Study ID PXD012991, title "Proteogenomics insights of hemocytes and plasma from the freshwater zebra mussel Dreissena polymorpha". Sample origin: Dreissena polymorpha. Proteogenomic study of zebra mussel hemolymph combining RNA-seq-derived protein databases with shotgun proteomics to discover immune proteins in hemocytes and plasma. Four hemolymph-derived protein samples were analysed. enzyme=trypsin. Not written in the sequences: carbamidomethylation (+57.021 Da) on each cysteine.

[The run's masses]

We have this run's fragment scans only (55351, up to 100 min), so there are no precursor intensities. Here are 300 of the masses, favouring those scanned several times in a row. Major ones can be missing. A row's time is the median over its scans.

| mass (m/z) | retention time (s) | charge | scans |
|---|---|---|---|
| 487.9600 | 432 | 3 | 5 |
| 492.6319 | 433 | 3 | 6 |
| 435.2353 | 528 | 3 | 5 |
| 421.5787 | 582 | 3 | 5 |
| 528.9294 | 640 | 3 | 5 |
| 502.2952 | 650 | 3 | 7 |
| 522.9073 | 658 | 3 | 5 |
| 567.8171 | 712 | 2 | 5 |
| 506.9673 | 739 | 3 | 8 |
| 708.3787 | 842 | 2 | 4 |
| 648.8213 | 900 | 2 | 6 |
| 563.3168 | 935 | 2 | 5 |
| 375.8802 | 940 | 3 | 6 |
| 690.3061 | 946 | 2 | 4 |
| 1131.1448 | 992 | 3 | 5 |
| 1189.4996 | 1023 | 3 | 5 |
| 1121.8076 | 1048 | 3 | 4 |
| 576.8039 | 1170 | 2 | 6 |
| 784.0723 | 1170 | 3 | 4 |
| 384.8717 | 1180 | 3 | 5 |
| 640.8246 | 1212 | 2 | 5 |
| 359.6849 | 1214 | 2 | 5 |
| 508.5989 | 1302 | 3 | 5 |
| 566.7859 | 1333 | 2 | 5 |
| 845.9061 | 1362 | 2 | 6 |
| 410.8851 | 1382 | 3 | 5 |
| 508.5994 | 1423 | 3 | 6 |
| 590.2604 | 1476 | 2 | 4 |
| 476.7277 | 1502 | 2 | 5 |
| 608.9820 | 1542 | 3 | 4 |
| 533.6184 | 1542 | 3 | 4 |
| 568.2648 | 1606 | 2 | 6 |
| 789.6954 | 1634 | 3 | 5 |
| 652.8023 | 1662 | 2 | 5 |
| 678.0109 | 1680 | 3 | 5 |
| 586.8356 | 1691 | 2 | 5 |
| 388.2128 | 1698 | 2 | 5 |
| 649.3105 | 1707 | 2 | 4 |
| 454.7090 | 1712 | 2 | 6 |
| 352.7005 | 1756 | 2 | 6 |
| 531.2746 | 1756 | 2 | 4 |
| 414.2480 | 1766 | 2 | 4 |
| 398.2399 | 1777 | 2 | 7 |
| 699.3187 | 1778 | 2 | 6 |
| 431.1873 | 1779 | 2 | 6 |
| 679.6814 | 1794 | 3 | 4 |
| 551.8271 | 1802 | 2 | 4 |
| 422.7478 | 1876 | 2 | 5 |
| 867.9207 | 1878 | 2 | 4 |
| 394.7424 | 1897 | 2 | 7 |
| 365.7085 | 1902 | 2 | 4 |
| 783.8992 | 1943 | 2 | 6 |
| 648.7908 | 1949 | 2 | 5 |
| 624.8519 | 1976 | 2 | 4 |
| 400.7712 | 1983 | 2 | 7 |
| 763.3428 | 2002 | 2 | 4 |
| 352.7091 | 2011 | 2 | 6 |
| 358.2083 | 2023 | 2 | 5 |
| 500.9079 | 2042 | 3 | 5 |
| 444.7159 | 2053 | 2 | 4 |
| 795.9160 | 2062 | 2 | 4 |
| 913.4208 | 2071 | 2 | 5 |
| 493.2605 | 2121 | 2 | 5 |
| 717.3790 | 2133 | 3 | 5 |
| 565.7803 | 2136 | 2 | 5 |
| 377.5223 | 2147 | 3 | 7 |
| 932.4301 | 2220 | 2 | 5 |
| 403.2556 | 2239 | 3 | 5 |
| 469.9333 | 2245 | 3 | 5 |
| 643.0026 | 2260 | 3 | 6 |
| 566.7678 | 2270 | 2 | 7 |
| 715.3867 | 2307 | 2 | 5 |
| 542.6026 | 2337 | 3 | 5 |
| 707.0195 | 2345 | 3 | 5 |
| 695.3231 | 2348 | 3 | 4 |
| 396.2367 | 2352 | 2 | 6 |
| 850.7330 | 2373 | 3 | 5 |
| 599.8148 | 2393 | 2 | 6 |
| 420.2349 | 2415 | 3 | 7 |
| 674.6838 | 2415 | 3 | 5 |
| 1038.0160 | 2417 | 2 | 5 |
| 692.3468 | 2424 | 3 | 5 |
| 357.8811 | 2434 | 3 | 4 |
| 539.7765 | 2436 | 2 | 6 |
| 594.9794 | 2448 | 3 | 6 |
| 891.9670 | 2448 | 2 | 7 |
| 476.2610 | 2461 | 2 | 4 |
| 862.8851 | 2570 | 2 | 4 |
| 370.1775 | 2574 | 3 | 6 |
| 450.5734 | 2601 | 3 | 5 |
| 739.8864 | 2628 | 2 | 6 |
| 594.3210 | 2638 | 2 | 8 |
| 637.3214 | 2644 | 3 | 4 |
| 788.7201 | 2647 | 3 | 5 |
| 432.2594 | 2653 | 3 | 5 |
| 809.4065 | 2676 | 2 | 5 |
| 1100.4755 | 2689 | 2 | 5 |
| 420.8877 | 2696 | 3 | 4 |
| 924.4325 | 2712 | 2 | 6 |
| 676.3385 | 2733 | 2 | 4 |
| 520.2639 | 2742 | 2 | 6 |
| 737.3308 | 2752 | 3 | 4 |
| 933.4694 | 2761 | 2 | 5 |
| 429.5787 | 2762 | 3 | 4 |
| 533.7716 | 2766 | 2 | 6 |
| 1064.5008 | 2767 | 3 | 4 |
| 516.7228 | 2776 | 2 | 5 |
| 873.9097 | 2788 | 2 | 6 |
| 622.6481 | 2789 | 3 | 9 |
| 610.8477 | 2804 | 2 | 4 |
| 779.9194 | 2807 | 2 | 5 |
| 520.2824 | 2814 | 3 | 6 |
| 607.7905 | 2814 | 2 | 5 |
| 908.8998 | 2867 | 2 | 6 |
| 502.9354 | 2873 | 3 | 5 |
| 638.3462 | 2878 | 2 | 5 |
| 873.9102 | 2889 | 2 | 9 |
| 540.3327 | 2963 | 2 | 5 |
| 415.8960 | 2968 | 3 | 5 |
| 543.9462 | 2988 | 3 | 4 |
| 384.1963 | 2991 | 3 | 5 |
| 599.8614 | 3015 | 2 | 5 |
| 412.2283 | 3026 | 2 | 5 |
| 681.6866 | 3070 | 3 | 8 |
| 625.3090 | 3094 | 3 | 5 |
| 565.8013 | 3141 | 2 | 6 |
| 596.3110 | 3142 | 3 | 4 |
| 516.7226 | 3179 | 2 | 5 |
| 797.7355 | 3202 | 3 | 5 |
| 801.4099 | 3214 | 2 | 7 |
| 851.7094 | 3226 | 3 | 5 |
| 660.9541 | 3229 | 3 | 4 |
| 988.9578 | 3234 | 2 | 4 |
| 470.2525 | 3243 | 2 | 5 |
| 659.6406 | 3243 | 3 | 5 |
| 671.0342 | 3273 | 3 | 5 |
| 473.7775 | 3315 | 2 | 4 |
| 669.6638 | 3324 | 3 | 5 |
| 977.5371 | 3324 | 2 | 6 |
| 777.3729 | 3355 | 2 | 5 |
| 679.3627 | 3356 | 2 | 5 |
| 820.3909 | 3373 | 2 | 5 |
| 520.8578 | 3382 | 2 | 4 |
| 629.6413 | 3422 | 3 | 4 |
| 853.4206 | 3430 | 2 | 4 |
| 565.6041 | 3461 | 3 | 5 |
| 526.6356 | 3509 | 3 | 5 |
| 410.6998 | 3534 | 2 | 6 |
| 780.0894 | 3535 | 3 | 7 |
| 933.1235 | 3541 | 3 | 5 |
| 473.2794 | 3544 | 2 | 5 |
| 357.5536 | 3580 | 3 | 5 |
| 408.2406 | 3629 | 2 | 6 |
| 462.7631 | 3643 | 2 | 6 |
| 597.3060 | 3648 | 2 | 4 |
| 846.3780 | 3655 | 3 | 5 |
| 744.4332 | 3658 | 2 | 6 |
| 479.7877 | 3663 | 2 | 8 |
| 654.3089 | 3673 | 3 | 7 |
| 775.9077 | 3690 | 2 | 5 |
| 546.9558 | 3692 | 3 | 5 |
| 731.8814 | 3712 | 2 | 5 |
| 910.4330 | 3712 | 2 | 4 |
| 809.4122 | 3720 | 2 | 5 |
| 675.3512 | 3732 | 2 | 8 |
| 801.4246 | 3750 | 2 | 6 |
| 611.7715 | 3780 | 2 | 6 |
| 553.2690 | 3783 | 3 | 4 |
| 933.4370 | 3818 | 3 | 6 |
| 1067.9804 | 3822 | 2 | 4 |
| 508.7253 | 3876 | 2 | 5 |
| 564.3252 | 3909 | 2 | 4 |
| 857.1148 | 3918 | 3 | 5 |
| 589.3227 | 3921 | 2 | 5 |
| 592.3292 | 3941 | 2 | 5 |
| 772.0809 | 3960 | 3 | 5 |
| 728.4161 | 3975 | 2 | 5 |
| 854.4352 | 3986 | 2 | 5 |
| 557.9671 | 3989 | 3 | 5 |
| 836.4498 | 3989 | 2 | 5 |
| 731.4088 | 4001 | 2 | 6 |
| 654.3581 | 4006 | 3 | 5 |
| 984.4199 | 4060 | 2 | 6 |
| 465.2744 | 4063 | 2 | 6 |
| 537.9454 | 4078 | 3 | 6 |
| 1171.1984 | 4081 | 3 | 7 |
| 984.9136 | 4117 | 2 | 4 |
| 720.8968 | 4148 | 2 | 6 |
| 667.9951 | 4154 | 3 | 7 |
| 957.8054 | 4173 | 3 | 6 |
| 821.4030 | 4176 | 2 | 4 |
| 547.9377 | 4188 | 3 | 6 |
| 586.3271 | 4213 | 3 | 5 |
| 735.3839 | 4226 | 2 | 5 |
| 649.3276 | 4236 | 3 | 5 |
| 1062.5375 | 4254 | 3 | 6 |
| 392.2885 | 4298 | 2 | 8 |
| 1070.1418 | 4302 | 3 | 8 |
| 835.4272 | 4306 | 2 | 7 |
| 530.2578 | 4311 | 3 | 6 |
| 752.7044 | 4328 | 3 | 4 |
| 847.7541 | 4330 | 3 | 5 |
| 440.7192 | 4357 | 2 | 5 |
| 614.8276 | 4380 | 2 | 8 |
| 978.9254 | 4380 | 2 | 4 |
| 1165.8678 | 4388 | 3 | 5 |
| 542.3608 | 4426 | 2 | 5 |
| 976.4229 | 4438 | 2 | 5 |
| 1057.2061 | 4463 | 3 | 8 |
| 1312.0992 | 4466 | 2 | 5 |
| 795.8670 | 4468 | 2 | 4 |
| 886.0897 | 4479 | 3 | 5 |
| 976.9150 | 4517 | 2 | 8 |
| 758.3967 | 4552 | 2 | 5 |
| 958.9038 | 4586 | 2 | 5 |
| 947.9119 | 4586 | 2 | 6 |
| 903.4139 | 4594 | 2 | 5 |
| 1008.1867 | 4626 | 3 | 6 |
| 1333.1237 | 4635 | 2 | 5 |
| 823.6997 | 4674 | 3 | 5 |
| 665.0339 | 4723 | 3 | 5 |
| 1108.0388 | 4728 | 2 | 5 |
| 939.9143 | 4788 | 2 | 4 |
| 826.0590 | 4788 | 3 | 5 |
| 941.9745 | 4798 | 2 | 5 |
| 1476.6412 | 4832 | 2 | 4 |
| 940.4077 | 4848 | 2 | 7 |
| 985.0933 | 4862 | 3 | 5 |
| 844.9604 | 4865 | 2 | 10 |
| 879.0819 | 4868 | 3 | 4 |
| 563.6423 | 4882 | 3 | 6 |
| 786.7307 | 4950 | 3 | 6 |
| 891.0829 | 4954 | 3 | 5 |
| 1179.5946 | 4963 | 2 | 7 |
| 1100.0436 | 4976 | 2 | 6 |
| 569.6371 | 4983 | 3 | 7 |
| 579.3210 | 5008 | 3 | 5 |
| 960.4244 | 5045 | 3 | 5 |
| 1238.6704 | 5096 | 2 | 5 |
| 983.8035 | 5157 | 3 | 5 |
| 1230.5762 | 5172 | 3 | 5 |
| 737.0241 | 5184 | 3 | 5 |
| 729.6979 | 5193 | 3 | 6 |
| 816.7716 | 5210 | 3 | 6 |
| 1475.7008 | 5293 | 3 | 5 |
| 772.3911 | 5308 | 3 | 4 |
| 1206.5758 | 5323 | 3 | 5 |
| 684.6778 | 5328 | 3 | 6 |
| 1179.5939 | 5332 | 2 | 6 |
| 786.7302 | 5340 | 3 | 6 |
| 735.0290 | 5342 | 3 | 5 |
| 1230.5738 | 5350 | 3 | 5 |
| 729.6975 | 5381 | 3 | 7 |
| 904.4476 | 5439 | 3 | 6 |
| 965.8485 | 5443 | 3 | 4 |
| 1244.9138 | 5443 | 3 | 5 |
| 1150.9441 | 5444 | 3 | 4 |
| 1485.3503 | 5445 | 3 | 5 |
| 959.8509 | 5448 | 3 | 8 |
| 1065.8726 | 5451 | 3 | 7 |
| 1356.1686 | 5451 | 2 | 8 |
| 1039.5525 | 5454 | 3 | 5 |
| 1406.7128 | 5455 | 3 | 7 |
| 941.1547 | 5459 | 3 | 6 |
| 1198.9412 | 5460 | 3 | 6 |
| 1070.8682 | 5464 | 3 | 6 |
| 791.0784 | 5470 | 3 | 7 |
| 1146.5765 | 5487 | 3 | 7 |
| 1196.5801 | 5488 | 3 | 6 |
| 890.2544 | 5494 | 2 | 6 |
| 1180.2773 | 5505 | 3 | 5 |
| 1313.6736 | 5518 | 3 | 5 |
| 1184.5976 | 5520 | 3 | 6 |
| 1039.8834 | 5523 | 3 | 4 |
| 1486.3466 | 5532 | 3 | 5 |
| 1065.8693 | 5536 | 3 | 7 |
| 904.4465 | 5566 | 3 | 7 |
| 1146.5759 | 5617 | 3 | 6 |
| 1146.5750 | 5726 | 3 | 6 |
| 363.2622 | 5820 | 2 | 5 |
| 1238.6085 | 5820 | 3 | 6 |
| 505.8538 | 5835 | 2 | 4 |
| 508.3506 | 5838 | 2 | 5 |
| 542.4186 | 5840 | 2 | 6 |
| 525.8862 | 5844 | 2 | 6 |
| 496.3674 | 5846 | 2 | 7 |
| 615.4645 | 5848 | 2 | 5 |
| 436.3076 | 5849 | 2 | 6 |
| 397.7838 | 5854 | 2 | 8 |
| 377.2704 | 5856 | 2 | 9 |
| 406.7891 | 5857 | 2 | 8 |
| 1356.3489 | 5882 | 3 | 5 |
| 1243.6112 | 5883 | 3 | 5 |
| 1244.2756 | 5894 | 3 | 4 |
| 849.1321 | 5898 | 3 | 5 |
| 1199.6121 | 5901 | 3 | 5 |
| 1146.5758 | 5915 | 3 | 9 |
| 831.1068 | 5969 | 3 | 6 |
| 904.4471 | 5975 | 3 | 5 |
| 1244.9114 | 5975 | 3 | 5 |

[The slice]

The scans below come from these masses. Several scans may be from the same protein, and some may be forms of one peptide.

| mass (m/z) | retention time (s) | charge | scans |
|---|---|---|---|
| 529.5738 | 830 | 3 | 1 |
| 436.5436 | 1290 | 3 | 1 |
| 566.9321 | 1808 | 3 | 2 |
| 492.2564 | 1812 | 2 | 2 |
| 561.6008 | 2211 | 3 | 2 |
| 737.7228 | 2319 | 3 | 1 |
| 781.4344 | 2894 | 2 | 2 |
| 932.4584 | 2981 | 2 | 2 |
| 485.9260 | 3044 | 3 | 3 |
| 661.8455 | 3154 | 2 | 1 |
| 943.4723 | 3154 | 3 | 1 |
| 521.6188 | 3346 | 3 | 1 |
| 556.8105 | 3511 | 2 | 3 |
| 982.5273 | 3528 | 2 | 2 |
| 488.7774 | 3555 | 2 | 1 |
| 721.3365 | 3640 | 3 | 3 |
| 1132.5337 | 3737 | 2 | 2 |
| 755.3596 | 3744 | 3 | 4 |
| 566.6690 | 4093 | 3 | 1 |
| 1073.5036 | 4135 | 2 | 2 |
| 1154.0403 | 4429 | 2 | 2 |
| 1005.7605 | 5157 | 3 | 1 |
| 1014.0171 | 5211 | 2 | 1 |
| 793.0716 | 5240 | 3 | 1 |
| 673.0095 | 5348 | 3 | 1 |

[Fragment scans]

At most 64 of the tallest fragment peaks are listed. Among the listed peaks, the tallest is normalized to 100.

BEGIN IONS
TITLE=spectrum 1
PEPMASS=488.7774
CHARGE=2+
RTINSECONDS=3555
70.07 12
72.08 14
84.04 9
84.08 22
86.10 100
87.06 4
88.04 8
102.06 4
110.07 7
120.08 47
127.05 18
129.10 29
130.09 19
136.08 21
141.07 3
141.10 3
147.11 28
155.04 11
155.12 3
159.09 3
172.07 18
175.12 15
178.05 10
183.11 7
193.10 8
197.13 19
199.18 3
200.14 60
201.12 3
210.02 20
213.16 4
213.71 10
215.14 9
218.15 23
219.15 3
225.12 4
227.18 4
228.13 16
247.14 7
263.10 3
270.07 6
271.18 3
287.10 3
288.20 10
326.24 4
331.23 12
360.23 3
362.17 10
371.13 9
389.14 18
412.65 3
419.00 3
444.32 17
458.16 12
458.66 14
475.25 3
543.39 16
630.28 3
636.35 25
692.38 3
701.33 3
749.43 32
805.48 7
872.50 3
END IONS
Ion assignments: 72.08 immonium V; 84.08 immonium K-17; 86.10 immonium L/I; 87.06 immonium N; 88.04 immonium D; 120.08 immonium F; 129.10 y1-18; 130.09 y1-17; 147.11 y1; 155.04 b2-17; 172.07 b2; 200.14 y2-18; 201.12 y2-17; 218.15 y2; 270.07 b3-17; 287.10 b3; 326.24 VLL internal; 331.23 y3; 360.23 FVL internal; 362.17 DFV internal; 444.32 y4; 475.25 DFVL internal; 543.39 y5; 805.48 y7
First choice: GNDFVLLAK, 99%
From: Uncharacterized protein (DPMN_014660, A0A9D4NA31)

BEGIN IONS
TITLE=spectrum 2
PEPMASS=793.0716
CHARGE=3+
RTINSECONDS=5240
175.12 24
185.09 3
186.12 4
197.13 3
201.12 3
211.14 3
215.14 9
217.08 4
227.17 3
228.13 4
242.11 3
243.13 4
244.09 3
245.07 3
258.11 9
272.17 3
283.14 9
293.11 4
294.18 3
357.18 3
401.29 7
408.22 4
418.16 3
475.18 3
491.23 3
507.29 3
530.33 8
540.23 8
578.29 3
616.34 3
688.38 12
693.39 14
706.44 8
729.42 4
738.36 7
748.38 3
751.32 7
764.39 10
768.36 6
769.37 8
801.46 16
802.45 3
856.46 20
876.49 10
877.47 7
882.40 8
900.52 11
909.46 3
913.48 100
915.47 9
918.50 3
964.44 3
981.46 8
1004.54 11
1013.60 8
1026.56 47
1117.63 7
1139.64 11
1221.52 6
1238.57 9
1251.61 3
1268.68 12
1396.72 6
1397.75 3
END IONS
Ion assignments: 175.12 y1; 197.13 PV internal; 215.14 EI-28 internal; 217.08 b2; 227.17 IL internal; 228.13 VQ internal; 242.11 SGP internal; 243.13 EI internal; 258.11 QE internal; 293.11 YE internal; 294.18 PPV internal; 357.18 VQE internal; 401.29 y3; 408.22 PPVN internal; 418.16 b4; 475.18 b5; 530.33 y4; 693.39 y5; 751.32 b8-17; 768.36 b8; 856.46 y6; 882.40 b9; 913.48 y7; 964.44 b10-17; 981.46 b10; 1026.56 y8; 1139.64 y9; 1221.52 b12-17; 1238.57 b12; 1268.68 y10
First choice: TDNSGPPVNVQEILGYYEILR, 99%
From: Uncharacterized protein (DPMN_014660, A0A9D4NA31)

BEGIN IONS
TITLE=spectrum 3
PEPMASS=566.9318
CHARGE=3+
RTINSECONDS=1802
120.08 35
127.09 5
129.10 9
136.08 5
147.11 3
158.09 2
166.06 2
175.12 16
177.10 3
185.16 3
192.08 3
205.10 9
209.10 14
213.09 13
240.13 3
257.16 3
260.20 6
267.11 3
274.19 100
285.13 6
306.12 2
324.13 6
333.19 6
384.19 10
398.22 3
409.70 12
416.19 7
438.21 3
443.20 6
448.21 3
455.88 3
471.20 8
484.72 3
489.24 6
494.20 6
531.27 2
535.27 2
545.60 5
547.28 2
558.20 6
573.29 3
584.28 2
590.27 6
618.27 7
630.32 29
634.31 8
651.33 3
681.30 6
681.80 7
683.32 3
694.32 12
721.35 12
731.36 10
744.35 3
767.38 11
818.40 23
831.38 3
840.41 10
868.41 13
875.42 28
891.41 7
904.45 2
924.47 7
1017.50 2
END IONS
Ion assignments: 120.08 immonium F; 158.09 y1-17; 175.12 y1; 177.10 a2; 205.10 b2; 257.16 y2-17; 267.11 EH internal; 274.19 y2; 285.13 HF internal; 324.13 GEH internal; 384.19 y7-64(2+); 398.22 HFL internal; 416.19 y7(2+); 443.20 a4; 455.88 y11(3+); 471.20 b4; 484.72 y8(2+); 545.60 precursor-64(3+); 590.27 a5; 618.27 b5; 630.32 y6-64; 694.32 y6; 731.36 b6; 767.38 y7-64; 831.38 y7; 868.41 b7
First choice: FGEHFLHHGTM(ox)DVR, 99%
From: GH16 domain-containing protein (DPMN_188878, A0A9D4DRI8)
Probable co-eluting peptide: GSIGPSSVDSAR, charge 2, m/z 566.78; its peaks: 333.19 y3; 448.21 y4; 547.28 y5; 634.31 y6; 721.35 y7; 818.40 y8; 875.42 y9

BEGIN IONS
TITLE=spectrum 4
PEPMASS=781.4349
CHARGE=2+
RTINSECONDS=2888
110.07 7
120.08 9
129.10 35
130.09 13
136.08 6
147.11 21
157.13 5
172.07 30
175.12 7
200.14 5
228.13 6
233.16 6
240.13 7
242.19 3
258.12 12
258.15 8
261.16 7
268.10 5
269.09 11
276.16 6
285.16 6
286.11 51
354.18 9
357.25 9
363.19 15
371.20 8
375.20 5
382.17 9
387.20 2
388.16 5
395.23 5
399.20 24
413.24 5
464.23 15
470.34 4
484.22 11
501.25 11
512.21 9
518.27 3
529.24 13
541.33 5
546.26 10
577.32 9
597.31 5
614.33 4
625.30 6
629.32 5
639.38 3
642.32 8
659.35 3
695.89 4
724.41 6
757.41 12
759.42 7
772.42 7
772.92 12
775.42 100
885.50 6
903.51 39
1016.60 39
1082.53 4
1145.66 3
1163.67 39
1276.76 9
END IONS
Ion assignments: 120.08 immonium F; 129.10 y1-18; 130.09 y1-17; 147.11 y1; 172.07 b2; 200.14 NL-28 internal; 228.13 NL internal; 233.16 LF-28 internal; 242.19 LK internal; 258.12 a3; 258.15 y2-18; 261.16 LF internal; 268.10 b3-18; 269.09 b3-17; 276.16 y2; 285.16 GNL internal; 286.11 b3; 363.19 y3; 371.20 a4; 375.20 NLF internal; 382.17 b4-17; 399.20 b4; 413.24 PTLT internal; 464.23 y4; 518.27 a5; 529.24 b5-17; 546.26 b5; 577.32 y5; 642.32 b6-17; 659.35 b6; 695.89 y12(2+); 724.41 y13(2+); 757.41 y7-18; 772.92 precursor-17(2+); 775.42 y7; 885.50 y8-18; 903.51 y8; 1016.60 y9; 1145.66 y10-18; 1163.67 y10; 1276.76 y11
First choice: NGNLFLKPTLTSEK, 99%
From: GH16 domain-containing protein (DPMN_188878, A0A9D4DRI8)

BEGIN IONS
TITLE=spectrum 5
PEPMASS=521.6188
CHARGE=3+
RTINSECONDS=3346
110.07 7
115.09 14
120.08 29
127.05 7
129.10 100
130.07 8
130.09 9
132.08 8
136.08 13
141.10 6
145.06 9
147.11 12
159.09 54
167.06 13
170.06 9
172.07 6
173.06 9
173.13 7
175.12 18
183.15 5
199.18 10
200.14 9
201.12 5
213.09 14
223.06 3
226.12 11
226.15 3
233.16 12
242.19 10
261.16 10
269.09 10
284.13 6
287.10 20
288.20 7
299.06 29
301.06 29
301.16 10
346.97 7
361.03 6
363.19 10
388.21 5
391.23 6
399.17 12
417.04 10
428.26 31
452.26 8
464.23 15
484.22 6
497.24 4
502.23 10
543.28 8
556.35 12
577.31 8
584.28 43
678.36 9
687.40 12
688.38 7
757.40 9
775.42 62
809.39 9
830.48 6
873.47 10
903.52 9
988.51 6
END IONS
Compared with scan 4, this peptide measures about 0.98 Da heavier. Recurring here: that scan's y1, y3, y4, y5, y7 and y8. Moved by the same mass: scan 4's b2 to 173.06, b3 to 287.10.
Ion assignments: 120.08 immonium F; 129.10 y1-18; 130.09 y1-17; 145.06 a2; 147.11 y1; 173.06 b2; 269.09 b3-18; 287.10 b3; 363.19 y3; 388.21 y7(2+); 452.26 y8(2+); 464.23 y4; 577.31 y5; 678.36 y6; 687.40 y12-17(2+); 757.40 y7-18; 775.42 y7; 903.52 y8
First choice: N(deam)GNLFLKPTLTSEK, 85%; or NGN(deam)LFLKPTLTSEK, 15%
The fragments leave the site open.
From: GH16 domain-containing protein (DPMN_188878, A0A9D4DRI8)

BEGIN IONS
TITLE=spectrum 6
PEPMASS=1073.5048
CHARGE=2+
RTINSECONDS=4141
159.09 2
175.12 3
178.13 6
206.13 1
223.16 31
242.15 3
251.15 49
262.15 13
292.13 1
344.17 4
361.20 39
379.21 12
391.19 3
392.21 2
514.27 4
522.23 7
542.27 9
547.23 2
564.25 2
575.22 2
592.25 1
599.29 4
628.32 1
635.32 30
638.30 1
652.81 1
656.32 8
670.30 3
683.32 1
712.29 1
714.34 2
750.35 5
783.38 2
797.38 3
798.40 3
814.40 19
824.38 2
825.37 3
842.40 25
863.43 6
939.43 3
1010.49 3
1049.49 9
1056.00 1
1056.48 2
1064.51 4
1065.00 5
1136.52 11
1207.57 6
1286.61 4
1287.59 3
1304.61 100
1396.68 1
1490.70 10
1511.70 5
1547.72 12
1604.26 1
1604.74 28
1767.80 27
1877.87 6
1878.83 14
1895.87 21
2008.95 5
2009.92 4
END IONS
Ion assignments: 159.09 immonium W; 175.12 y1; 223.16 a2; 242.15 LQ internal; 251.15 b2; 262.15 y2; 292.13 QY internal; 361.20 b3-18; 379.21 b3; 391.19 y3; 514.27 a4; 522.23 y4; 542.27 b4; 599.29 b5; 628.32 a6; 635.32 y5; 638.30 b6-18; 652.81 y12(2+); 656.32 b6; 750.35 y6; 814.40 a7; 824.38 b7-18; 825.37 b7-17; 842.40 b7; 863.43 y7; 939.43 y17-18(2+); 1010.49 b9; 1049.49 y9; 1064.51 precursor-18(2+); 1065.00 precursor-17(2+); 1136.52 y10; 1207.57 y11; 1286.61 y12-18; 1287.59 y12-17; 1304.61 y12; 1396.68 b13; 1490.70 y13; 1511.70 b14; 1547.72 y14; 1604.74 y15; 1767.80 y16; 1877.87 y17-18; 1878.83 y17-17; 1895.87 y17; 2008.95 y18
First choice: HLQYGGWPASGEIDIMESR, 99%
From: GH16 domain-containing protein (DPMN_188878, A0A9D4DRI8)

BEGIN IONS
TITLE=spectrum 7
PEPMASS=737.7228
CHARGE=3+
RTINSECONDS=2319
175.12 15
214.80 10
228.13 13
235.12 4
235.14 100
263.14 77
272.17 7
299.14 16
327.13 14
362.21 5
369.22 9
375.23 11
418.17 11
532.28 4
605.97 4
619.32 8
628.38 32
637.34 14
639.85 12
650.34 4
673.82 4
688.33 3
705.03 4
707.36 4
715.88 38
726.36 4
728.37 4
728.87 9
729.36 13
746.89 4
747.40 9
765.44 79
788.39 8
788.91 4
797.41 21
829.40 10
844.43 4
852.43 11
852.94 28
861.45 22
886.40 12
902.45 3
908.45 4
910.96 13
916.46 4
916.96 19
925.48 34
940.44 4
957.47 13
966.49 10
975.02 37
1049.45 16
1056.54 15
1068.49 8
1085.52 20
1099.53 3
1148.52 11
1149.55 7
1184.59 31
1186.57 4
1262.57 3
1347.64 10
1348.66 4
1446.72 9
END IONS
Ion assignments: 228.13 VQ internal; 235.12 HP internal; 235.14 a2; 263.14 b2; 362.21 b3; 628.38 y5; 639.85 y10(2+); 650.34 y16(3+); 746.89 y12(2+); 765.44 y6; 788.91 y13-17(2+); 797.41 y13(2+); 852.94 y14-17(2+); 861.45 y14(2+); 916.46 y15-18(2+); 916.96 y15-17(2+); 925.48 y15(2+); 975.02 y16(2+); 1056.54 y17(2+); 1446.72 b12
First choice: VYVQQTVDRLEDHPIRDK, 99%
From: Uncharacterized protein (DPMN_014660, A0A9D4NA31)

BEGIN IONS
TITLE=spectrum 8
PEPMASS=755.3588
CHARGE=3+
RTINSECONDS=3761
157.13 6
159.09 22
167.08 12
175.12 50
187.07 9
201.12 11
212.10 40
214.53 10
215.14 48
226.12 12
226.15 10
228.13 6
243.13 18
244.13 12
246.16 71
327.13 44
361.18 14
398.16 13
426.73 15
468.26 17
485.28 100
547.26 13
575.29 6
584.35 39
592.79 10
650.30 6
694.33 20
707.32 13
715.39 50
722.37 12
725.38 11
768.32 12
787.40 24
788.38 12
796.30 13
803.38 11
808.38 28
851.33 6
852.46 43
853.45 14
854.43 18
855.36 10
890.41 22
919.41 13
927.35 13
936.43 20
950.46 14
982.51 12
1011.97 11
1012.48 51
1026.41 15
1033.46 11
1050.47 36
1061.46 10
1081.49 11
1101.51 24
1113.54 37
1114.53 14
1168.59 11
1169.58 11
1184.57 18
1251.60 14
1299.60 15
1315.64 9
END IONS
Ion assignments: 159.09 immonium W; 175.12 y1; 226.15 b2; 246.16 y2; 361.18 y3; 547.26 y4; 575.29 b4; 694.33 y5; 788.38 y13(2+); 803.38 b6; 808.38 y6; 890.41 b7; 919.41 y7-17; 936.43 y7; 1033.46 y8-17; 1050.47 y8; 1101.51 b9
First choice: KPYWNNSPNINQNFWDAR, 99%
From: GH16 domain-containing protein (DPMN_188878, A0A9D4DRI8)
Probable co-eluting peptide: VCGLMYPGLDTER, charge 2, m/z 755.86; its peaks: 787.40 y7; 950.46 y8; 1081.49 y9; 1251.60 y11

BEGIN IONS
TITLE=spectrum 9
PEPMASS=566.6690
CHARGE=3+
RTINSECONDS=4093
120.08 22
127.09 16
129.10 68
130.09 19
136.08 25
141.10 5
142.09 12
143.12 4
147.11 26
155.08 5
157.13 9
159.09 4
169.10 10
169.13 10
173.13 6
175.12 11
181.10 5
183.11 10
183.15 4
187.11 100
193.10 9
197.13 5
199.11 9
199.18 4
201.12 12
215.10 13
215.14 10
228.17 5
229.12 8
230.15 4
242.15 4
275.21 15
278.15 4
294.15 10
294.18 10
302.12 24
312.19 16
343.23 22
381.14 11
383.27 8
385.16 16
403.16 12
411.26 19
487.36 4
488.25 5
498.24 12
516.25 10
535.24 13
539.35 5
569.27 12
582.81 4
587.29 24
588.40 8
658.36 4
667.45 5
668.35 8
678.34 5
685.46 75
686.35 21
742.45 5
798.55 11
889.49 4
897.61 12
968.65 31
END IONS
Ion assignments: 129.10 y1-18; 130.09 y1-17; 147.11 y1; 187.11 a2; 215.10 b2; 275.21 y2; 294.15 b3-18; 294.18 IPT-18 internal; 302.12 PGM(ox) internal; 312.19 IPT internal; 343.23 y6(2+); 403.16 PGM(ox)T internal; 411.26 VIPT internal; 487.36 y4; 516.25 PGM(ox)TI internal; 539.35 PTLVK internal; 587.29 PGM(ox)TIA internal; 588.40 y5; 667.45 y6-18; 685.46 y6; 742.45 y14(2+); 798.55 y7; 897.61 y8; 968.65 y9
First choice: DVPGM(ox)TIAVIPTLVKK, 99%
From: Uncharacterized protein (DPMN_014660, A0A9D4NA31)

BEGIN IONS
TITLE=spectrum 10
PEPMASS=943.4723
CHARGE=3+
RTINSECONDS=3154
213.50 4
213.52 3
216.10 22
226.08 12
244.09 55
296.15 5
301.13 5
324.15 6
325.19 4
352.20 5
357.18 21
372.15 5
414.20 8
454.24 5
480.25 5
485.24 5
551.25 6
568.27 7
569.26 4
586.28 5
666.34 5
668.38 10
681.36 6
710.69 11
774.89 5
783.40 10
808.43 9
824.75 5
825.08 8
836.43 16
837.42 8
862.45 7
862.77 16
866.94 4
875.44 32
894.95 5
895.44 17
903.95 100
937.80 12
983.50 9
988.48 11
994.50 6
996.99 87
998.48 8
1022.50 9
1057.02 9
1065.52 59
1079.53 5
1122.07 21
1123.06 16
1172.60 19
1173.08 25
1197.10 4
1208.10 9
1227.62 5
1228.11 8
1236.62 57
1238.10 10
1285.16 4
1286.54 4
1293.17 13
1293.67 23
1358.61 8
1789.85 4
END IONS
Ion assignments: 216.10 a2; 226.08 b2-18; 244.09 b2; 296.15 HW-28 internal; 324.15 HW internal; 352.20 TLH internal; 357.18 b3; 414.20 b4; 485.24 b5; 568.27 b6-18; 569.26 b6-17; 586.28 b6; 668.38 y6; 681.36 b7-18; 774.89 y13-17(2+); 783.40 y13(2+); 808.43 a8; 824.75 y22(3+); 825.08 y22(3+) 13C; 836.43 b8; 862.45 y23(3+); 862.77 y23(3+) 13C; 866.94 y15-17(2+); 875.44 y15(2+); 894.95 y16-18(2+); 895.44 y16-17(2+); 903.95 y16(2+); 937.80 precursor-17(3+); 983.50 y8; 988.48 y17-17(2+); 996.99 y17(2+); 1022.50 b9; 1057.02 y18-17(2+); 1065.52 y18(2+); 1079.53 b10; 1122.07 y19(2+); 1172.60 y20(2+); 1208.10 y21(2+); 1227.62 y22-18(2+); 1228.11 y22-17(2+); 1236.62 y22(2+); 1293.17 y23(2+); 1293.67 y23(2+) 13C
First choice: NEIGATLHWGPSPSQNRWELTHAAR, 99%
From: GH16 domain-containing protein (DPMN_188878, A0A9D4DRI8)

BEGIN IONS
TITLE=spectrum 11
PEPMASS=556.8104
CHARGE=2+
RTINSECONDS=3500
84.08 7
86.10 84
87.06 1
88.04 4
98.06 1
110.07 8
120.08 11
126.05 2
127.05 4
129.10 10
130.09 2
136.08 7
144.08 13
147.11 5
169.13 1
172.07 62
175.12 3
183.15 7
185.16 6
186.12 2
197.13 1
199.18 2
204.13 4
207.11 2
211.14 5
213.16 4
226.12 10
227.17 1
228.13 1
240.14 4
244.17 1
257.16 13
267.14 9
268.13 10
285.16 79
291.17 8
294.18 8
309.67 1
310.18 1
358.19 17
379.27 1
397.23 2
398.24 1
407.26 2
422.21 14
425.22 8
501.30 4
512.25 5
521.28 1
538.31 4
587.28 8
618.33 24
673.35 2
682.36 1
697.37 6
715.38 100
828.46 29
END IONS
Ion assignments: 84.08 immonium K-17; 86.10 immonium L/I; 87.06 a1; 129.10 y1-18; 130.09 y1-17; 144.08 a2; 147.11 y1; 169.13 PV-28 internal; 172.07 b2; 183.15 LP-28 internal; 186.12 y2-18; 197.13 PV internal; 199.18 IL-28 internal; 204.13 y2; 211.14 LP internal; 227.17 IL internal; 257.16 a3; 267.14 b3-18; 268.13 b3-17; 285.16 b3; 291.17 y3; 294.18 PPV internal; 309.67 y6(2+); 358.19 y7(2+); 398.24 b4; 407.26 LPPV internal; 422.21 y4; 425.22 PPVM internal; 512.25 PPVMS internal; 521.28 y5; 618.33 y6; 697.37 y7-18; 715.38 y7; 828.46 y8
First choice: NGILPPVMSGK, 99%
From: GH16 domain-containing protein (DPMN_188878, A0A9D4DRI8)

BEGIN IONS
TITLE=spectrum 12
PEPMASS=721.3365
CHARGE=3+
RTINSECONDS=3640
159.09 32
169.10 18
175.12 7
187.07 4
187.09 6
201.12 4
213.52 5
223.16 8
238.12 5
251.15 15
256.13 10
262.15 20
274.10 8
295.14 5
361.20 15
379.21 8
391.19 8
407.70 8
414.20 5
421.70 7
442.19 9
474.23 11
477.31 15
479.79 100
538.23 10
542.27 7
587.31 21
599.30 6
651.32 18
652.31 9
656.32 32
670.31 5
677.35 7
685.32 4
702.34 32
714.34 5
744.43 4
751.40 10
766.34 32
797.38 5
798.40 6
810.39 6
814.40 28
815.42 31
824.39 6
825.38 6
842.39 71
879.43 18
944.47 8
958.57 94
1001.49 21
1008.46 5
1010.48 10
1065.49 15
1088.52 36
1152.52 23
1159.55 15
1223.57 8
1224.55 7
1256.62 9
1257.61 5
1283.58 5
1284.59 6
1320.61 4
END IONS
Compared with scan 6, the neutral mass is about 15.99 Da heavier. The peaks in common include scan 6's b4, b5, b6, b7, b9, y1, y2 and y3. Shifted by that mass: that scan's y4 to 538.23, y5 to 651.32, y6 to 766.34, y7 to 879.43, y9 to 1065.49.
Ion assignments: 159.09 immonium W; 169.10 PA internal; 175.12 y1; 187.07 GE internal; 223.16 a2; 238.12 PAS-18 internal; 251.15 b2; 256.13 PAS internal; 262.15 y2; 274.10 SGE internal; 361.20 b3-18; 379.21 b3; 391.19 y3; 421.70 b7(2+); 442.19 PASGE internal; 474.23 y4-64; 538.23 y4; 542.27 b4; 587.31 y5-64; 599.30 b5; 651.32 y5; 652.31 y12-17(2+); 656.32 b6; 702.34 y6-64; 766.34 y6; 814.40 a7; 824.39 b7-18; 825.38 b7-17; 842.39 b7; 879.43 y7; 944.47 y8-64; 1001.49 y9-64; 1008.46 y8; 1010.48 b9; 1065.49 y9; 1088.52 y10-64; 1152.52 y10; 1159.55 y11-64; 1223.57 y11; 1256.62 y12-64; 1283.58 b12; 1284.59 b12 13C; 1320.61 y12
First choice: HLQYGGWPASGEIDIM(ox)ESR, 99%
From: GH16 domain-containing protein (DPMN_188878, A0A9D4DRI8)

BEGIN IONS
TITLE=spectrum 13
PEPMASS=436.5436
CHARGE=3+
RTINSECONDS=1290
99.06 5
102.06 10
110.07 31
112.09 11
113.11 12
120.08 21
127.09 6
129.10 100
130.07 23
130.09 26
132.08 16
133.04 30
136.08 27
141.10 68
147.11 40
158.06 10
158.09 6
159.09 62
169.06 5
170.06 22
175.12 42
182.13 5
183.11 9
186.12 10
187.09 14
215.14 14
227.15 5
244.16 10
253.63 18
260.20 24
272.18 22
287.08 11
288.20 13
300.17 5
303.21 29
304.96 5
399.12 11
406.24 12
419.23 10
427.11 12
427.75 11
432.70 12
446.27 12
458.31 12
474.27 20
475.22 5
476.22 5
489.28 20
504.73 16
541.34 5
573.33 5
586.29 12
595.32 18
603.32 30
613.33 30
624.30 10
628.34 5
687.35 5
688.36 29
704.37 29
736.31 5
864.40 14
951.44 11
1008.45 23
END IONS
Ion assignments: -
First choice: unidentified

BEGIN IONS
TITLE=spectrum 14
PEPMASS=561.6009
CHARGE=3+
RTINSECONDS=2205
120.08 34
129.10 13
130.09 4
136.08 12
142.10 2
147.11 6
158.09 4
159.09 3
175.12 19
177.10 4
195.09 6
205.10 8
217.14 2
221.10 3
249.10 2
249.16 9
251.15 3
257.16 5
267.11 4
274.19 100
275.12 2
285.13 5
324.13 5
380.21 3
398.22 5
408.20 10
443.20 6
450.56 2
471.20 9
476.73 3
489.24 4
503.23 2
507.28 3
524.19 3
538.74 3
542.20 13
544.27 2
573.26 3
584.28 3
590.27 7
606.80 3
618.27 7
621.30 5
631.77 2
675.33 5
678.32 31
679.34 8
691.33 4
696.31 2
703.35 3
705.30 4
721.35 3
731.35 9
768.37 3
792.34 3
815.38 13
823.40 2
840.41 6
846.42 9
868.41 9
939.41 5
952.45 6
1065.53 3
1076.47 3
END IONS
Compared with scan 3, this peptide measures about 15.99 Da lighter. Shared peaks include that scan's b2, b4, b5, b6, b7, y1 and y2. Shifted by that mass, divided by the ion's charge: that scan's y6 to 678.32, y7 to 815.38, y7(2+) to 408.20, y8(2+) to 476.73, y11(3+) to 450.56.
Ion assignments: 120.08 immonium F; 158.09 y1-17; 175.12 y1; 177.10 a2; 195.09 HG internal; 205.10 b2; 249.10 EH-18 internal; 251.15 LH internal; 267.11 EH internal; 274.19 y2; 275.12 HH internal; 285.13 HF internal; 324.13 GEH internal; 398.22 HFL internal; 408.20 y7(2+); 443.20 a4; 450.56 y11(3+); 471.20 b4; 476.73 y8(2+); 503.23 b8(2+); 573.26 b10-18(2+); 590.27 a5; 606.80 y10(2+); 618.27 b5; 621.30 y5; 675.33 y11(2+); 678.32 y6; 696.31 b12-18(2+); 703.35 a6; 705.30 b12(2+); 731.35 b6; 768.37 y13(2+); 815.38 y7; 840.41 a7; 868.41 b7; 952.45 y8; 1065.53 y9
First choice: FGEHFLHHGTMDVR, 99%
From: GH16 domain-containing protein (DPMN_188878, A0A9D4DRI8)

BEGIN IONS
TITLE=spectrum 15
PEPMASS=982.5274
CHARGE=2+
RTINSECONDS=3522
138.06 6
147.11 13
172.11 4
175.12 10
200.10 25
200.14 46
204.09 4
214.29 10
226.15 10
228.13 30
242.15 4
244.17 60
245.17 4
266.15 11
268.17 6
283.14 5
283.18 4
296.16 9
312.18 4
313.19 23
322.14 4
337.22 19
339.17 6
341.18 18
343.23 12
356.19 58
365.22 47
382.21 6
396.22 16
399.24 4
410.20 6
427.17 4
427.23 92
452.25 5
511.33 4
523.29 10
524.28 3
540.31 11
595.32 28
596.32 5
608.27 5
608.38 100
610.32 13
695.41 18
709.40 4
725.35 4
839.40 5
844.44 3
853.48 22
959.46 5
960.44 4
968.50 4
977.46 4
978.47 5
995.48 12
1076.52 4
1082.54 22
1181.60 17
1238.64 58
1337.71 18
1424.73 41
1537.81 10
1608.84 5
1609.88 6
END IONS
Ion assignments: 147.11 y1; 172.11 QA-28 internal; 200.10 QA internal; 200.14 a2; 226.15 y2-18; 228.13 b2; 242.15 IQ internal; 244.17 y2; 266.15 PPA internal; 268.17 PAV internal; 313.19 IQA internal; 339.17 b3-17; 343.23 y3; 356.19 b3; 365.22 PPAV internal; 399.24 a4; 410.20 b4-17; 427.23 b4; 511.33 y5; 523.29 b5-17; 540.31 b5; 608.38 y6; 610.32 b6-17; 695.41 y7; 853.48 y9; 968.50 y10; 1082.54 y11; 1181.60 y12; 1238.64 y13; 1337.71 y14; 1424.73 y15; 1537.81 y16; 1608.84 y17
First choice: NIQAISVGVNDGTSPPAVPK, 99%
From: Uncharacterized protein (DPMN_014660, A0A9D4NA31)

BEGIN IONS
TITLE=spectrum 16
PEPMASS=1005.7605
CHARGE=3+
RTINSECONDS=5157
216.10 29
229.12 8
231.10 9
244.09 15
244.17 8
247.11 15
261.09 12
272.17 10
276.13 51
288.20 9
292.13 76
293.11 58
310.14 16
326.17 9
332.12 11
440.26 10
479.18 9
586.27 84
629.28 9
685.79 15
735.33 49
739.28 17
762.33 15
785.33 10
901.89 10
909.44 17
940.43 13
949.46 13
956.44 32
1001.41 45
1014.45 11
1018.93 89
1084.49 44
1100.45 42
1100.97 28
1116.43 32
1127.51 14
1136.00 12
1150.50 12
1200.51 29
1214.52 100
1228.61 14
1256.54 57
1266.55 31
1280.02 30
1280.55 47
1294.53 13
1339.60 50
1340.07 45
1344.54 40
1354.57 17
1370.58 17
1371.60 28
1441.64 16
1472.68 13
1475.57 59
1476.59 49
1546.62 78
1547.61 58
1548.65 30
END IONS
Ion assignments: 216.10 a2; 229.12 EV internal; 244.09 b2; 261.09 ME internal; 276.13 FQ internal; 292.13 y2-18; 293.11 y2-17; 310.14 y2; 586.27 b4; 685.79 b11(2+); 735.33 b12(2+); 762.33 b13-17(2+); 956.44 b7; 1018.93 b17(2+); 1084.49 b8; 1100.45 b18(2+); 1116.43 y8; 1214.52 b20(2+); 1256.54 b10; 1280.02 b21(2+); 1344.54 y10; 1370.58 b11; 1475.57 y11; 1546.62 y12
First choice: NEWRPSWQGDNVAMEVDYVEMFQY plus a sodium ion in place of a proton (+21.982 Da), site not determined, 90%
From: GH16 domain-containing protein (DPMN_188878, A0A9D4DRI8)

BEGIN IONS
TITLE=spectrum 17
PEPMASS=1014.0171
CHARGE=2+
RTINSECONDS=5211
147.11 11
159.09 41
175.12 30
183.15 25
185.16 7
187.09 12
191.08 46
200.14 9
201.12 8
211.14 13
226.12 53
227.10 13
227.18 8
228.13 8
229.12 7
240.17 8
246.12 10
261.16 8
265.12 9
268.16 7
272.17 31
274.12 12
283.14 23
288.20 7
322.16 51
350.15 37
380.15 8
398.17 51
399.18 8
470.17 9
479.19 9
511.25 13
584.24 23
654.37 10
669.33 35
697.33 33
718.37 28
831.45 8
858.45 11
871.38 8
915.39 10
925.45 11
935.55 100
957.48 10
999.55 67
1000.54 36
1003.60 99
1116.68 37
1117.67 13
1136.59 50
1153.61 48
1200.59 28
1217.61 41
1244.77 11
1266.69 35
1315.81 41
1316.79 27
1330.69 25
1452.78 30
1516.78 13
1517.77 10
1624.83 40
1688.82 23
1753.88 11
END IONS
Ion assignments: 159.09 immonium W; 175.12 y1; 183.15 a2; 211.14 b2; 272.17 y2; 283.14 PQG internal; 398.17 PQGD internal; 511.25 b5; 584.24 PQGDW internal; 654.37 y5-64; 669.33 a6; 697.33 b6; 718.37 y5; 831.45 y6; 935.55 y8-64; 957.48 y15(2+); 999.55 y8; 1153.61 y9-64; 1200.59 y9-17; 1217.61 y9; 1266.69 y10-64; 1330.69 y10; 1452.78 y11-64; 1516.78 y11; 1624.83 y13-64; 1688.82 y13
First choice: IPQGDWIW(diox)PAIWM(ox)LPR, 85%; or something else, 15%
From: GH16 domain-containing protein (DPMN_188878, A0A9D4DRI8)

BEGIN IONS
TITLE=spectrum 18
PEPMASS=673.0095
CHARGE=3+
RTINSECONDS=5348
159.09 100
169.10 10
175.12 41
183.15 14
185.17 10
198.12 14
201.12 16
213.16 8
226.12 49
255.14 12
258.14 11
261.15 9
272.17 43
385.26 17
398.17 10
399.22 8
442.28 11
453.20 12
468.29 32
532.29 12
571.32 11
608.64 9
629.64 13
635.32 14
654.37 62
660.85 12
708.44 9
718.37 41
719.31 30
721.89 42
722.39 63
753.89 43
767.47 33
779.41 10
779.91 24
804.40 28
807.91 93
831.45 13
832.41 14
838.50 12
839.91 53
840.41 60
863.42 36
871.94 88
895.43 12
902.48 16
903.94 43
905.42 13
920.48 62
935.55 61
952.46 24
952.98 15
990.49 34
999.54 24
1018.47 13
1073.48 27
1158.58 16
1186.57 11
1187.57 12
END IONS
Against scan 17, the neutral mass is about 10.01 Da lighter. The peaks in common include that scan's y1, y2, y5, y6 and y8. Moved by the same mass, divided by the ion's charge: that scan's y15(2+) to 952.46.
Ion assignments: 159.09 immonium W; 175.12 y1; 183.15 a2; 255.14 y2-17; 272.17 y2; 385.26 y3; 468.29 y4-64; 532.29 y4; 635.32 y15(3+); 718.37 y5; 719.31 b6; 807.91 y13-64(2+); 831.45 y6; 839.91 y13(2+); 840.41 y13(2+) 13C; 871.94 y14-64(2+); 895.43 y14-17(2+); 902.48 y7; 903.94 y14(2+); 935.55 y8-64; 952.46 y15(2+); 999.54 y8; 1018.47 b8; 1186.57 b10; 1187.57 b10 13C
First choice: IPQGDWIWPAIWM(ox)LPR plus a sodium ion in place of a proton (+21.982 Da), site not determined, 90%
From: GH16 domain-containing protein (DPMN_188878, A0A9D4DRI8)

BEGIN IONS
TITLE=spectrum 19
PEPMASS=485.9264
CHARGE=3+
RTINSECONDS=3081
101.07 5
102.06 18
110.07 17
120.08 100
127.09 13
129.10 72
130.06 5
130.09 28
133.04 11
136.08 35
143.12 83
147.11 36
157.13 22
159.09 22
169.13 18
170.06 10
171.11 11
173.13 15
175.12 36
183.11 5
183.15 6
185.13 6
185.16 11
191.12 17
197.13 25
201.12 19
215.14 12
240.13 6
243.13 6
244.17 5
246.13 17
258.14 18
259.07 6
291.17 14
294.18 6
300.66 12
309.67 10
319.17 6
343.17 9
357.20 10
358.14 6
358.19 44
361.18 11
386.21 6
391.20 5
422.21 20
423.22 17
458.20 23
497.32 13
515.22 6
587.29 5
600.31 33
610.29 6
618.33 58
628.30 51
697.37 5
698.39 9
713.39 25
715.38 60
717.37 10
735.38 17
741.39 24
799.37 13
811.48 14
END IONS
Compared with scan 11, this peptide measures about 343.15 Da heavier. The peaks in common include scan 11's y1, y3, y4, y6, y6(2+), y7 and y7(2+). Moved by the same mass: that scan's b2 to 515.22 (b5 here), b3 to 628.30 (b6 here), b4 to 741.39 (b7 here).
Ion assignments: 102.06 a1; 129.10 y1-18; 130.09 y1-17; 147.11 y1; 291.17 y3; 294.18 PPV internal; 300.66 y6-18(2+); 309.67 y6(2+); 343.17 b3; 358.19 y7(2+); 422.21 y4; 458.20 b4; 515.22 b5; 600.31 a6; 610.29 b6-18; 618.33 y6; 628.30 b6; 697.37 y7-18; 713.39 a7; 715.38 y7; 741.39 b7
First choice: EGRN(deam)GILPPVMSGK, 98%
From: GH16 domain-containing protein (DPMN_188878, A0A9D4DRI8)

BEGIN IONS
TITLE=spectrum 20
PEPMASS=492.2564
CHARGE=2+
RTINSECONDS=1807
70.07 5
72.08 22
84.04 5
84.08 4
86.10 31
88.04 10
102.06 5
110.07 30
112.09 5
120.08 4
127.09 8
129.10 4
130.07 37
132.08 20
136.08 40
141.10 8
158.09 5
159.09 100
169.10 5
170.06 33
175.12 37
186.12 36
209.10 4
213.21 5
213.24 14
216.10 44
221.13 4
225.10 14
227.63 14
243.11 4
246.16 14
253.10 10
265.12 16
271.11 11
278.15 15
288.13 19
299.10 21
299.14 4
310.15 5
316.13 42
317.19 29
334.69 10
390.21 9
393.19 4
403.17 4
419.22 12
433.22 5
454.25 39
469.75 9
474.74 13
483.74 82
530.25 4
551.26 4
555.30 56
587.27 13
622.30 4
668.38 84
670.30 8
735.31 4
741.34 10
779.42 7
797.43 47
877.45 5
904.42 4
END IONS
Ion assignments: 84.04 immonium E-18; 86.10 immonium L/I; 102.06 immonium E; 110.07 immonium H; 112.09 immonium R-17; 158.09 y1-17; 159.09 immonium W; 175.12 y1; 209.10 HA internal; 227.63 y4(2+); 246.16 y2; 278.15 y5(2+); 288.13 a2; 310.15 THA internal; 316.13 b2; 317.19 y3; 334.69 y6(2+); 390.21 y7-18(2+); 454.25 y4; 483.74 precursor-17(2+); 555.30 y5; 668.38 y6; 779.42 y7-18; 797.43 y7
First choice: WELTHAAR, 99%
From: GH16 domain-containing protein (DPMN_188878, A0A9D4DRI8)

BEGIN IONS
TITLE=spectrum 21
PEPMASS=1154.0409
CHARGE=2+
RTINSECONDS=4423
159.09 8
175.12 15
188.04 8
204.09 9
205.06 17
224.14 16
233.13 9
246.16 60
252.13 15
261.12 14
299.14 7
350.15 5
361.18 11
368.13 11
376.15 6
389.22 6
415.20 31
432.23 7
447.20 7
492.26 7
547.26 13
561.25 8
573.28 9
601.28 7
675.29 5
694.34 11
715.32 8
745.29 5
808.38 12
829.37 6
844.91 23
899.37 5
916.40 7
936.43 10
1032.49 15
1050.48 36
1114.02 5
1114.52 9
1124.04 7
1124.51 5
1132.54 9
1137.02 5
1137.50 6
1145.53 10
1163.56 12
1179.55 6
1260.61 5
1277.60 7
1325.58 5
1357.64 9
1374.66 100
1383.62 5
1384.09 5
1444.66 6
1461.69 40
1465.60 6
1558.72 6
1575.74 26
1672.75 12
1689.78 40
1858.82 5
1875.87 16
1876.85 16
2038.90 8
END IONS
Relative to scan 8, the neutral mass is about 43.01 Da heavier. The peaks in common include scan 8's y1, y2, y3, y4, y5, y6, y7 and y8.
Ion assignments: 159.09 immonium W; 175.12 y1; 233.13 PY-28 internal; 246.16 y2; 252.13 b2-17; 261.12 PY internal; 350.15 YW internal; 361.18 y3; 415.20 b3-17; 432.23 b3; 447.20 PYW internal; 547.26 y4; 561.25 PYWN internal; 573.28 y9-18(2+); 601.28 b4-17; 675.29 PYWNN internal; 694.34 y5; 715.32 b5-17; 808.38 y6; 829.37 b6-17; 916.40 b7-17; 936.43 y7; 1050.48 y8; 1145.53 precursor-17(2+); 1163.56 y9; 1277.60 y10; 1357.64 y11-17; 1374.66 y11; 1444.66 y12-17; 1461.69 y12; 1575.74 y13; 1672.75 y14-17; 1689.78 y14; 1858.82 y15-17; 1875.87 y15
First choice: K(carb)PYWNNSPNINQNFWDAR, 80%; or (carb)-KPYWNNSPNINQNFWDAR, 10%
The fragments leave the site open.
From: GH16 domain-containing protein (DPMN_188878, A0A9D4DRI8)

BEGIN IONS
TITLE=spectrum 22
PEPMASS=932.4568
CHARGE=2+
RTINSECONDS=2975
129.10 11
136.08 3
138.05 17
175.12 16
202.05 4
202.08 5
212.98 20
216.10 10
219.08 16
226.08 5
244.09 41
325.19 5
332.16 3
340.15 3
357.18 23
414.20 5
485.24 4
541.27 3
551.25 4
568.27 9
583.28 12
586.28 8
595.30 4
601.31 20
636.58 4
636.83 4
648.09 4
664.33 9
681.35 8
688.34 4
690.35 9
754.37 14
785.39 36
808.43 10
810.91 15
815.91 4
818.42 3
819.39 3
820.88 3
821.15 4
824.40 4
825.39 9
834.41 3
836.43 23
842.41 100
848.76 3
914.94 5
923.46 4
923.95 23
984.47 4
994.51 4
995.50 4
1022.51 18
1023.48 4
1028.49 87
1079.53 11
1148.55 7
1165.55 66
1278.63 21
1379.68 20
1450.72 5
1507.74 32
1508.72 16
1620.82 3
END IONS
Against scan 10, the neutral mass is about 964.50 Da lighter. The peaks in common include scan 10's b2, b3, b4, b6, b8, b9 and b10. Moved by the same mass, divided by the ion's charge: that scan's y18(2+) to 583.28 (y10(2+) here), y20(2+) to 690.35 (y12(2+) here), y22(2+) to 754.37 (y14(2+) here), y23(2+) to 810.91 (y15(2+) here).
Ion assignments: 175.12 y1; 216.10 a2; 226.08 b2-18; 244.09 b2; 340.15 b3-17; 357.18 b3; 414.20 b4; 568.27 b6-18; 583.28 y10(2+); 586.28 b6; 601.31 y5; 681.35 b7-18; 688.34 y6; 690.35 y12(2+); 754.37 y14(2+); 785.39 y7; 808.43 a8; 810.91 y15(2+); 818.42 b8-18; 819.39 b8-17; 824.40 y8-18; 825.39 y8-17; 836.43 b8; 842.41 y8; 923.46 precursor-18(2+); 923.95 precursor-17(2+); 994.51 a9; 1022.51 b9; 1028.49 y9; 1079.53 b10; 1165.55 y10; 1278.63 y11; 1379.68 y12; 1450.72 y13; 1507.74 y14; 1620.82 y15
First choice: NEIGATLHWGPSPSQNR, 99%
From: GH16 domain-containing protein (DPMN_188878, A0A9D4DRI8)

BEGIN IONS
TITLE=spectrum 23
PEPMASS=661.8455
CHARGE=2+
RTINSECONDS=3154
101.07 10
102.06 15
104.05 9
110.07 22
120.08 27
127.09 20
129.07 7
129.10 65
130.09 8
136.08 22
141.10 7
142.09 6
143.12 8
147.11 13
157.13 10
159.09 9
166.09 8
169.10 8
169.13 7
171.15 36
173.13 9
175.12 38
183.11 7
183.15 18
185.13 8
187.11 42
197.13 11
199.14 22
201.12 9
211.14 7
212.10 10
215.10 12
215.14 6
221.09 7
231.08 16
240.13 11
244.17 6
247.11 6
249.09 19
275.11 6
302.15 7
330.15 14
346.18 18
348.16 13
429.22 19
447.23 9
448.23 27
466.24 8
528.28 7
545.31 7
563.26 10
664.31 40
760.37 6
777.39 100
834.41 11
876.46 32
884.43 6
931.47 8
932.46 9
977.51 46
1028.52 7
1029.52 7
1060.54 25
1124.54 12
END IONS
Ion assignments: 104.05 immonium M; 171.15 a2; 173.13 TV-28 internal; 175.12 y1; 183.11 TV-18 internal; 197.13 LT-18 internal; 199.14 b2; 201.12 TV internal; 215.14 LT internal; 221.09 M(ox)T-28 internal; 231.08 M(ox)T-18 internal; 247.11 VM(ox) internal; 249.09 M(ox)T internal; 330.15 VM(ox)T-18 internal; 346.18 b3; 348.16 VM(ox)T internal; 429.22 b4-18; 447.23 b4; 448.23 y3; 528.28 b5-18; 563.26 y4; 664.31 y5; 760.37 y6-17; 777.39 y6; 876.46 y7; 977.51 y8; 1060.54 y9-64; 1124.54 y9
First choice: VVM(ox)TVLTDCIR, 99%
From: Uncharacterized protein (DPMN_014660, A0A9D4NA31)

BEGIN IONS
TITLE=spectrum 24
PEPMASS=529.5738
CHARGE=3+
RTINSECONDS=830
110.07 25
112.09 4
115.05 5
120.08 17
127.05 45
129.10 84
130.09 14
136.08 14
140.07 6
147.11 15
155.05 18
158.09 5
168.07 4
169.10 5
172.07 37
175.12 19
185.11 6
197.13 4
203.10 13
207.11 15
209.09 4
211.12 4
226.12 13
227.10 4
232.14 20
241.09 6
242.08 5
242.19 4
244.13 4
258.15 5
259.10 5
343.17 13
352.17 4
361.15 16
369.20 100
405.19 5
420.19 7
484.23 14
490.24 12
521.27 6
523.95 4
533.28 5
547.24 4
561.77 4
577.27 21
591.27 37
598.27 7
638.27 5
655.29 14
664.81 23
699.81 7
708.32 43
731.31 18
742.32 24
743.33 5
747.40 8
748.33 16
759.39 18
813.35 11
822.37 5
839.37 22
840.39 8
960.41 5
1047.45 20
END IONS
Ion assignments: 110.07 immonium H; 112.09 immonium R-17; 120.08 immonium F; 155.05 b2-17; 158.09 y1-17; 172.07 b2; 175.12 y1; 185.11 y3(2+); 232.14 y2; 241.09 b3-18; 242.08 b3-17; 259.10 b3; 343.17 ARD internal; 352.17 y3-17; 369.20 y3; 420.19 y8(2+); 484.23 y4; 490.24 FARD internal; 547.24 y10-17(2+); 591.27 y11(2+); 598.27 y5; 638.27 y6-17; 655.29 y6; 664.81 y12(2+); 699.81 y13-17(2+); 708.32 y13(2+); 731.31 b7-17; 742.32 y7; 748.33 b7; 839.37 y8
First choice: GNSFARDPSGNDHGR, 99%
From: GH16 domain-containing protein (DPMN_188878, A0A9D4DRI8)

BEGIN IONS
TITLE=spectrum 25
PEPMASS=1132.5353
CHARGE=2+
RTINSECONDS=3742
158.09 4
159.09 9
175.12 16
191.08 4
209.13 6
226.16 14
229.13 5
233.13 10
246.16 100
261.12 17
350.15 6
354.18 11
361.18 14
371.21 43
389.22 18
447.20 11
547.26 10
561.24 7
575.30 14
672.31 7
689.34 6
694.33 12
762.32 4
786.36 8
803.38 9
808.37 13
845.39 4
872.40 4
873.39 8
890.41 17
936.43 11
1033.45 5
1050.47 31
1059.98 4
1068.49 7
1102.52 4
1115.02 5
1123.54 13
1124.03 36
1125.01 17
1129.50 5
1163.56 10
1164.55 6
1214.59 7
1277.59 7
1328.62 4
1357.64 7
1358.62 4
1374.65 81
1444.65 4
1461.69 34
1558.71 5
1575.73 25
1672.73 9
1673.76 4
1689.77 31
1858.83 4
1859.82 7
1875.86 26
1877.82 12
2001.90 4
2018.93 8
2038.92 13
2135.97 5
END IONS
The same neutral mass as scan 8, at another charge and at about the same time. Shared peaks include that scan's y1, y2, y3, y4, y5, y6, y7 and y8.
Ion assignments: 158.09 y1-17; 159.09 immonium W; 175.12 y1; 209.13 b2-17; 226.16 b2; 229.13 y2-17; 233.13 PY-28 internal; 246.16 y2; 261.12 PY internal; 350.15 YW internal; 361.18 y3; 371.21 b3-18; 389.22 b3; 447.20 PYW internal; 547.26 y4; 561.24 PYWN internal; 575.30 b4; 672.31 b5-17; 689.34 b5; 694.33 y5; 762.32 PYWNNS internal; 786.36 b6-17; 803.38 b6; 808.37 y6; 845.39 y14(2+); 872.40 b7-18; 873.39 b7-17; 890.41 b7; 936.43 y7; 1033.45 y8-17; 1050.47 y8; 1059.98 y17-17(2+); 1068.49 y17(2+); 1123.54 precursor-18(2+); 1124.03 precursor-17(2+); 1163.56 y9; 1214.59 b10; 1277.59 y10; 1357.64 y11-17; 1374.65 y11; 1444.65 y12-17; 1461.69 y12; 1558.71 y13-17; 1575.73 y13; 1672.73 y14-17; 1689.77 y14; 1858.83 y15-17; 1859.82 y15-17 13C; 1875.86 y15; 2001.90 b16-17; 2018.93 b16; 2038.92 y16; 2135.97 y17
First choice: KPYWNNSPNINQNFWDAR, 99%
From: GH16 domain-containing protein (DPMN_188878, A0A9D4DRI8)

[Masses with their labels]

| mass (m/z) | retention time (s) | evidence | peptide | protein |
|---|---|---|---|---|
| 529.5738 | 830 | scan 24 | GNSFARDPSGNDHGR | GH16 domain-containing protein (A0A9D4DRI8) |
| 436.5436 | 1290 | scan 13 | unknown | - |
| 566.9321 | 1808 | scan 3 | FGEHFLHHGTM(ox)DVR | GH16 domain-containing protein (A0A9D4DRI8) |
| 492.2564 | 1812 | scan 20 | WELTHAAR | GH16 domain-containing protein (A0A9D4DRI8) |
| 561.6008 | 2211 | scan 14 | FGEHFLHHGTMDVR | GH16 domain-containing protein (A0A9D4DRI8) |
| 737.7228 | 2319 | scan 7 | VYVQQTVDRLEDHPIRDK | Uncharacterized protein (A0A9D4NA31) |
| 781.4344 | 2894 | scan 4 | NGNLFLKPTLTSEK | GH16 domain-containing protein (A0A9D4DRI8) |
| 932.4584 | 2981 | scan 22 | NEIGATLHWGPSPSQNR | GH16 domain-containing protein (A0A9D4DRI8) |
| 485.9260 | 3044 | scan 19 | EGRN(deam)GILPPVMSGK | GH16 domain-containing protein (A0A9D4DRI8) |
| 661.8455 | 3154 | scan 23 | VVM(ox)TVLTDCIR | Uncharacterized protein (A0A9D4NA31) |
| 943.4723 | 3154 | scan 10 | NEIGATLHWGPSPSQNRWELTHAAR | GH16 domain-containing protein (A0A9D4DRI8) |
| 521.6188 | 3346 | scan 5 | N(deam)GNLFLKPTLTSEK (site uncertain) | GH16 domain-containing protein (A0A9D4DRI8) |
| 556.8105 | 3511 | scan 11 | NGILPPVMSGK | GH16 domain-containing protein (A0A9D4DRI8) |
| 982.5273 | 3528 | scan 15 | NIQAISVGVNDGTSPPAVPK | Uncharacterized protein (A0A9D4NA31) |
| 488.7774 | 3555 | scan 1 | GNDFVLLAK | Uncharacterized protein (A0A9D4NA31) |
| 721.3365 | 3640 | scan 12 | HLQYGGWPASGEIDIM(ox)ESR | GH16 domain-containing protein (A0A9D4DRI8) |
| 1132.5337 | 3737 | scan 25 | KPYWNNSPNINQNFWDAR | GH16 domain-containing protein (A0A9D4DRI8) |
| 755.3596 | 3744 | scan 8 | KPYWNNSPNINQNFWDAR | GH16 domain-containing protein (A0A9D4DRI8) |
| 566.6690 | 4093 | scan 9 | DVPGM(ox)TIAVIPTLVKK | Uncharacterized protein (A0A9D4NA31) |
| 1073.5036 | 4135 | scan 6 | HLQYGGWPASGEIDIMESR | GH16 domain-containing protein (A0A9D4DRI8) |
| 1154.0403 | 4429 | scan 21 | K(carb)PYWNNSPNINQNFWDAR (site uncertain) | GH16 domain-containing protein (A0A9D4DRI8) |
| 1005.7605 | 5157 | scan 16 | NEWRPSWQGDNVAMEVDYVEMFQY with a sodium ion in place of a proton (+21.982 Da) (unlocalised) | GH16 domain-containing protein (A0A9D4DRI8) |
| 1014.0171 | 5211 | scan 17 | IPQGDWIW(diox)PAIWM(ox)LPR | GH16 domain-containing protein (A0A9D4DRI8) |
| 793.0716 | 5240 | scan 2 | TDNSGPPVNVQEILGYYEILR | Uncharacterized protein (A0A9D4NA31) |
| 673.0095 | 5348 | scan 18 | IPQGDWIWPAIWM(ox)LPR, carrying a sodium ion in place of a proton (+21.982 Da) at an undetermined site | GH16 domain-containing protein (A0A9D4DRI8) |

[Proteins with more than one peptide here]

- Scans 1, 2, 7, 9, 15 and 23: 6 peptides of Uncharacterized protein (DPMN_014660, A0A9D4NA31). These scans cover residues 189-224, 280-300, 354-364, 428-445 and 564-572 of its 776 residues.
- Scans 3, 4, 5, 6, 8, 10, 11, 12, 14, 16, 17, 18, 19, 20, 21, 22, 24 and 25: 12 peptides of GH16 domain-containing protein (DPMN_188878, A0A9D4DRI8). These scans cover residues 193-220, 237-250, 268-342 and 432-473 of its 473 residues.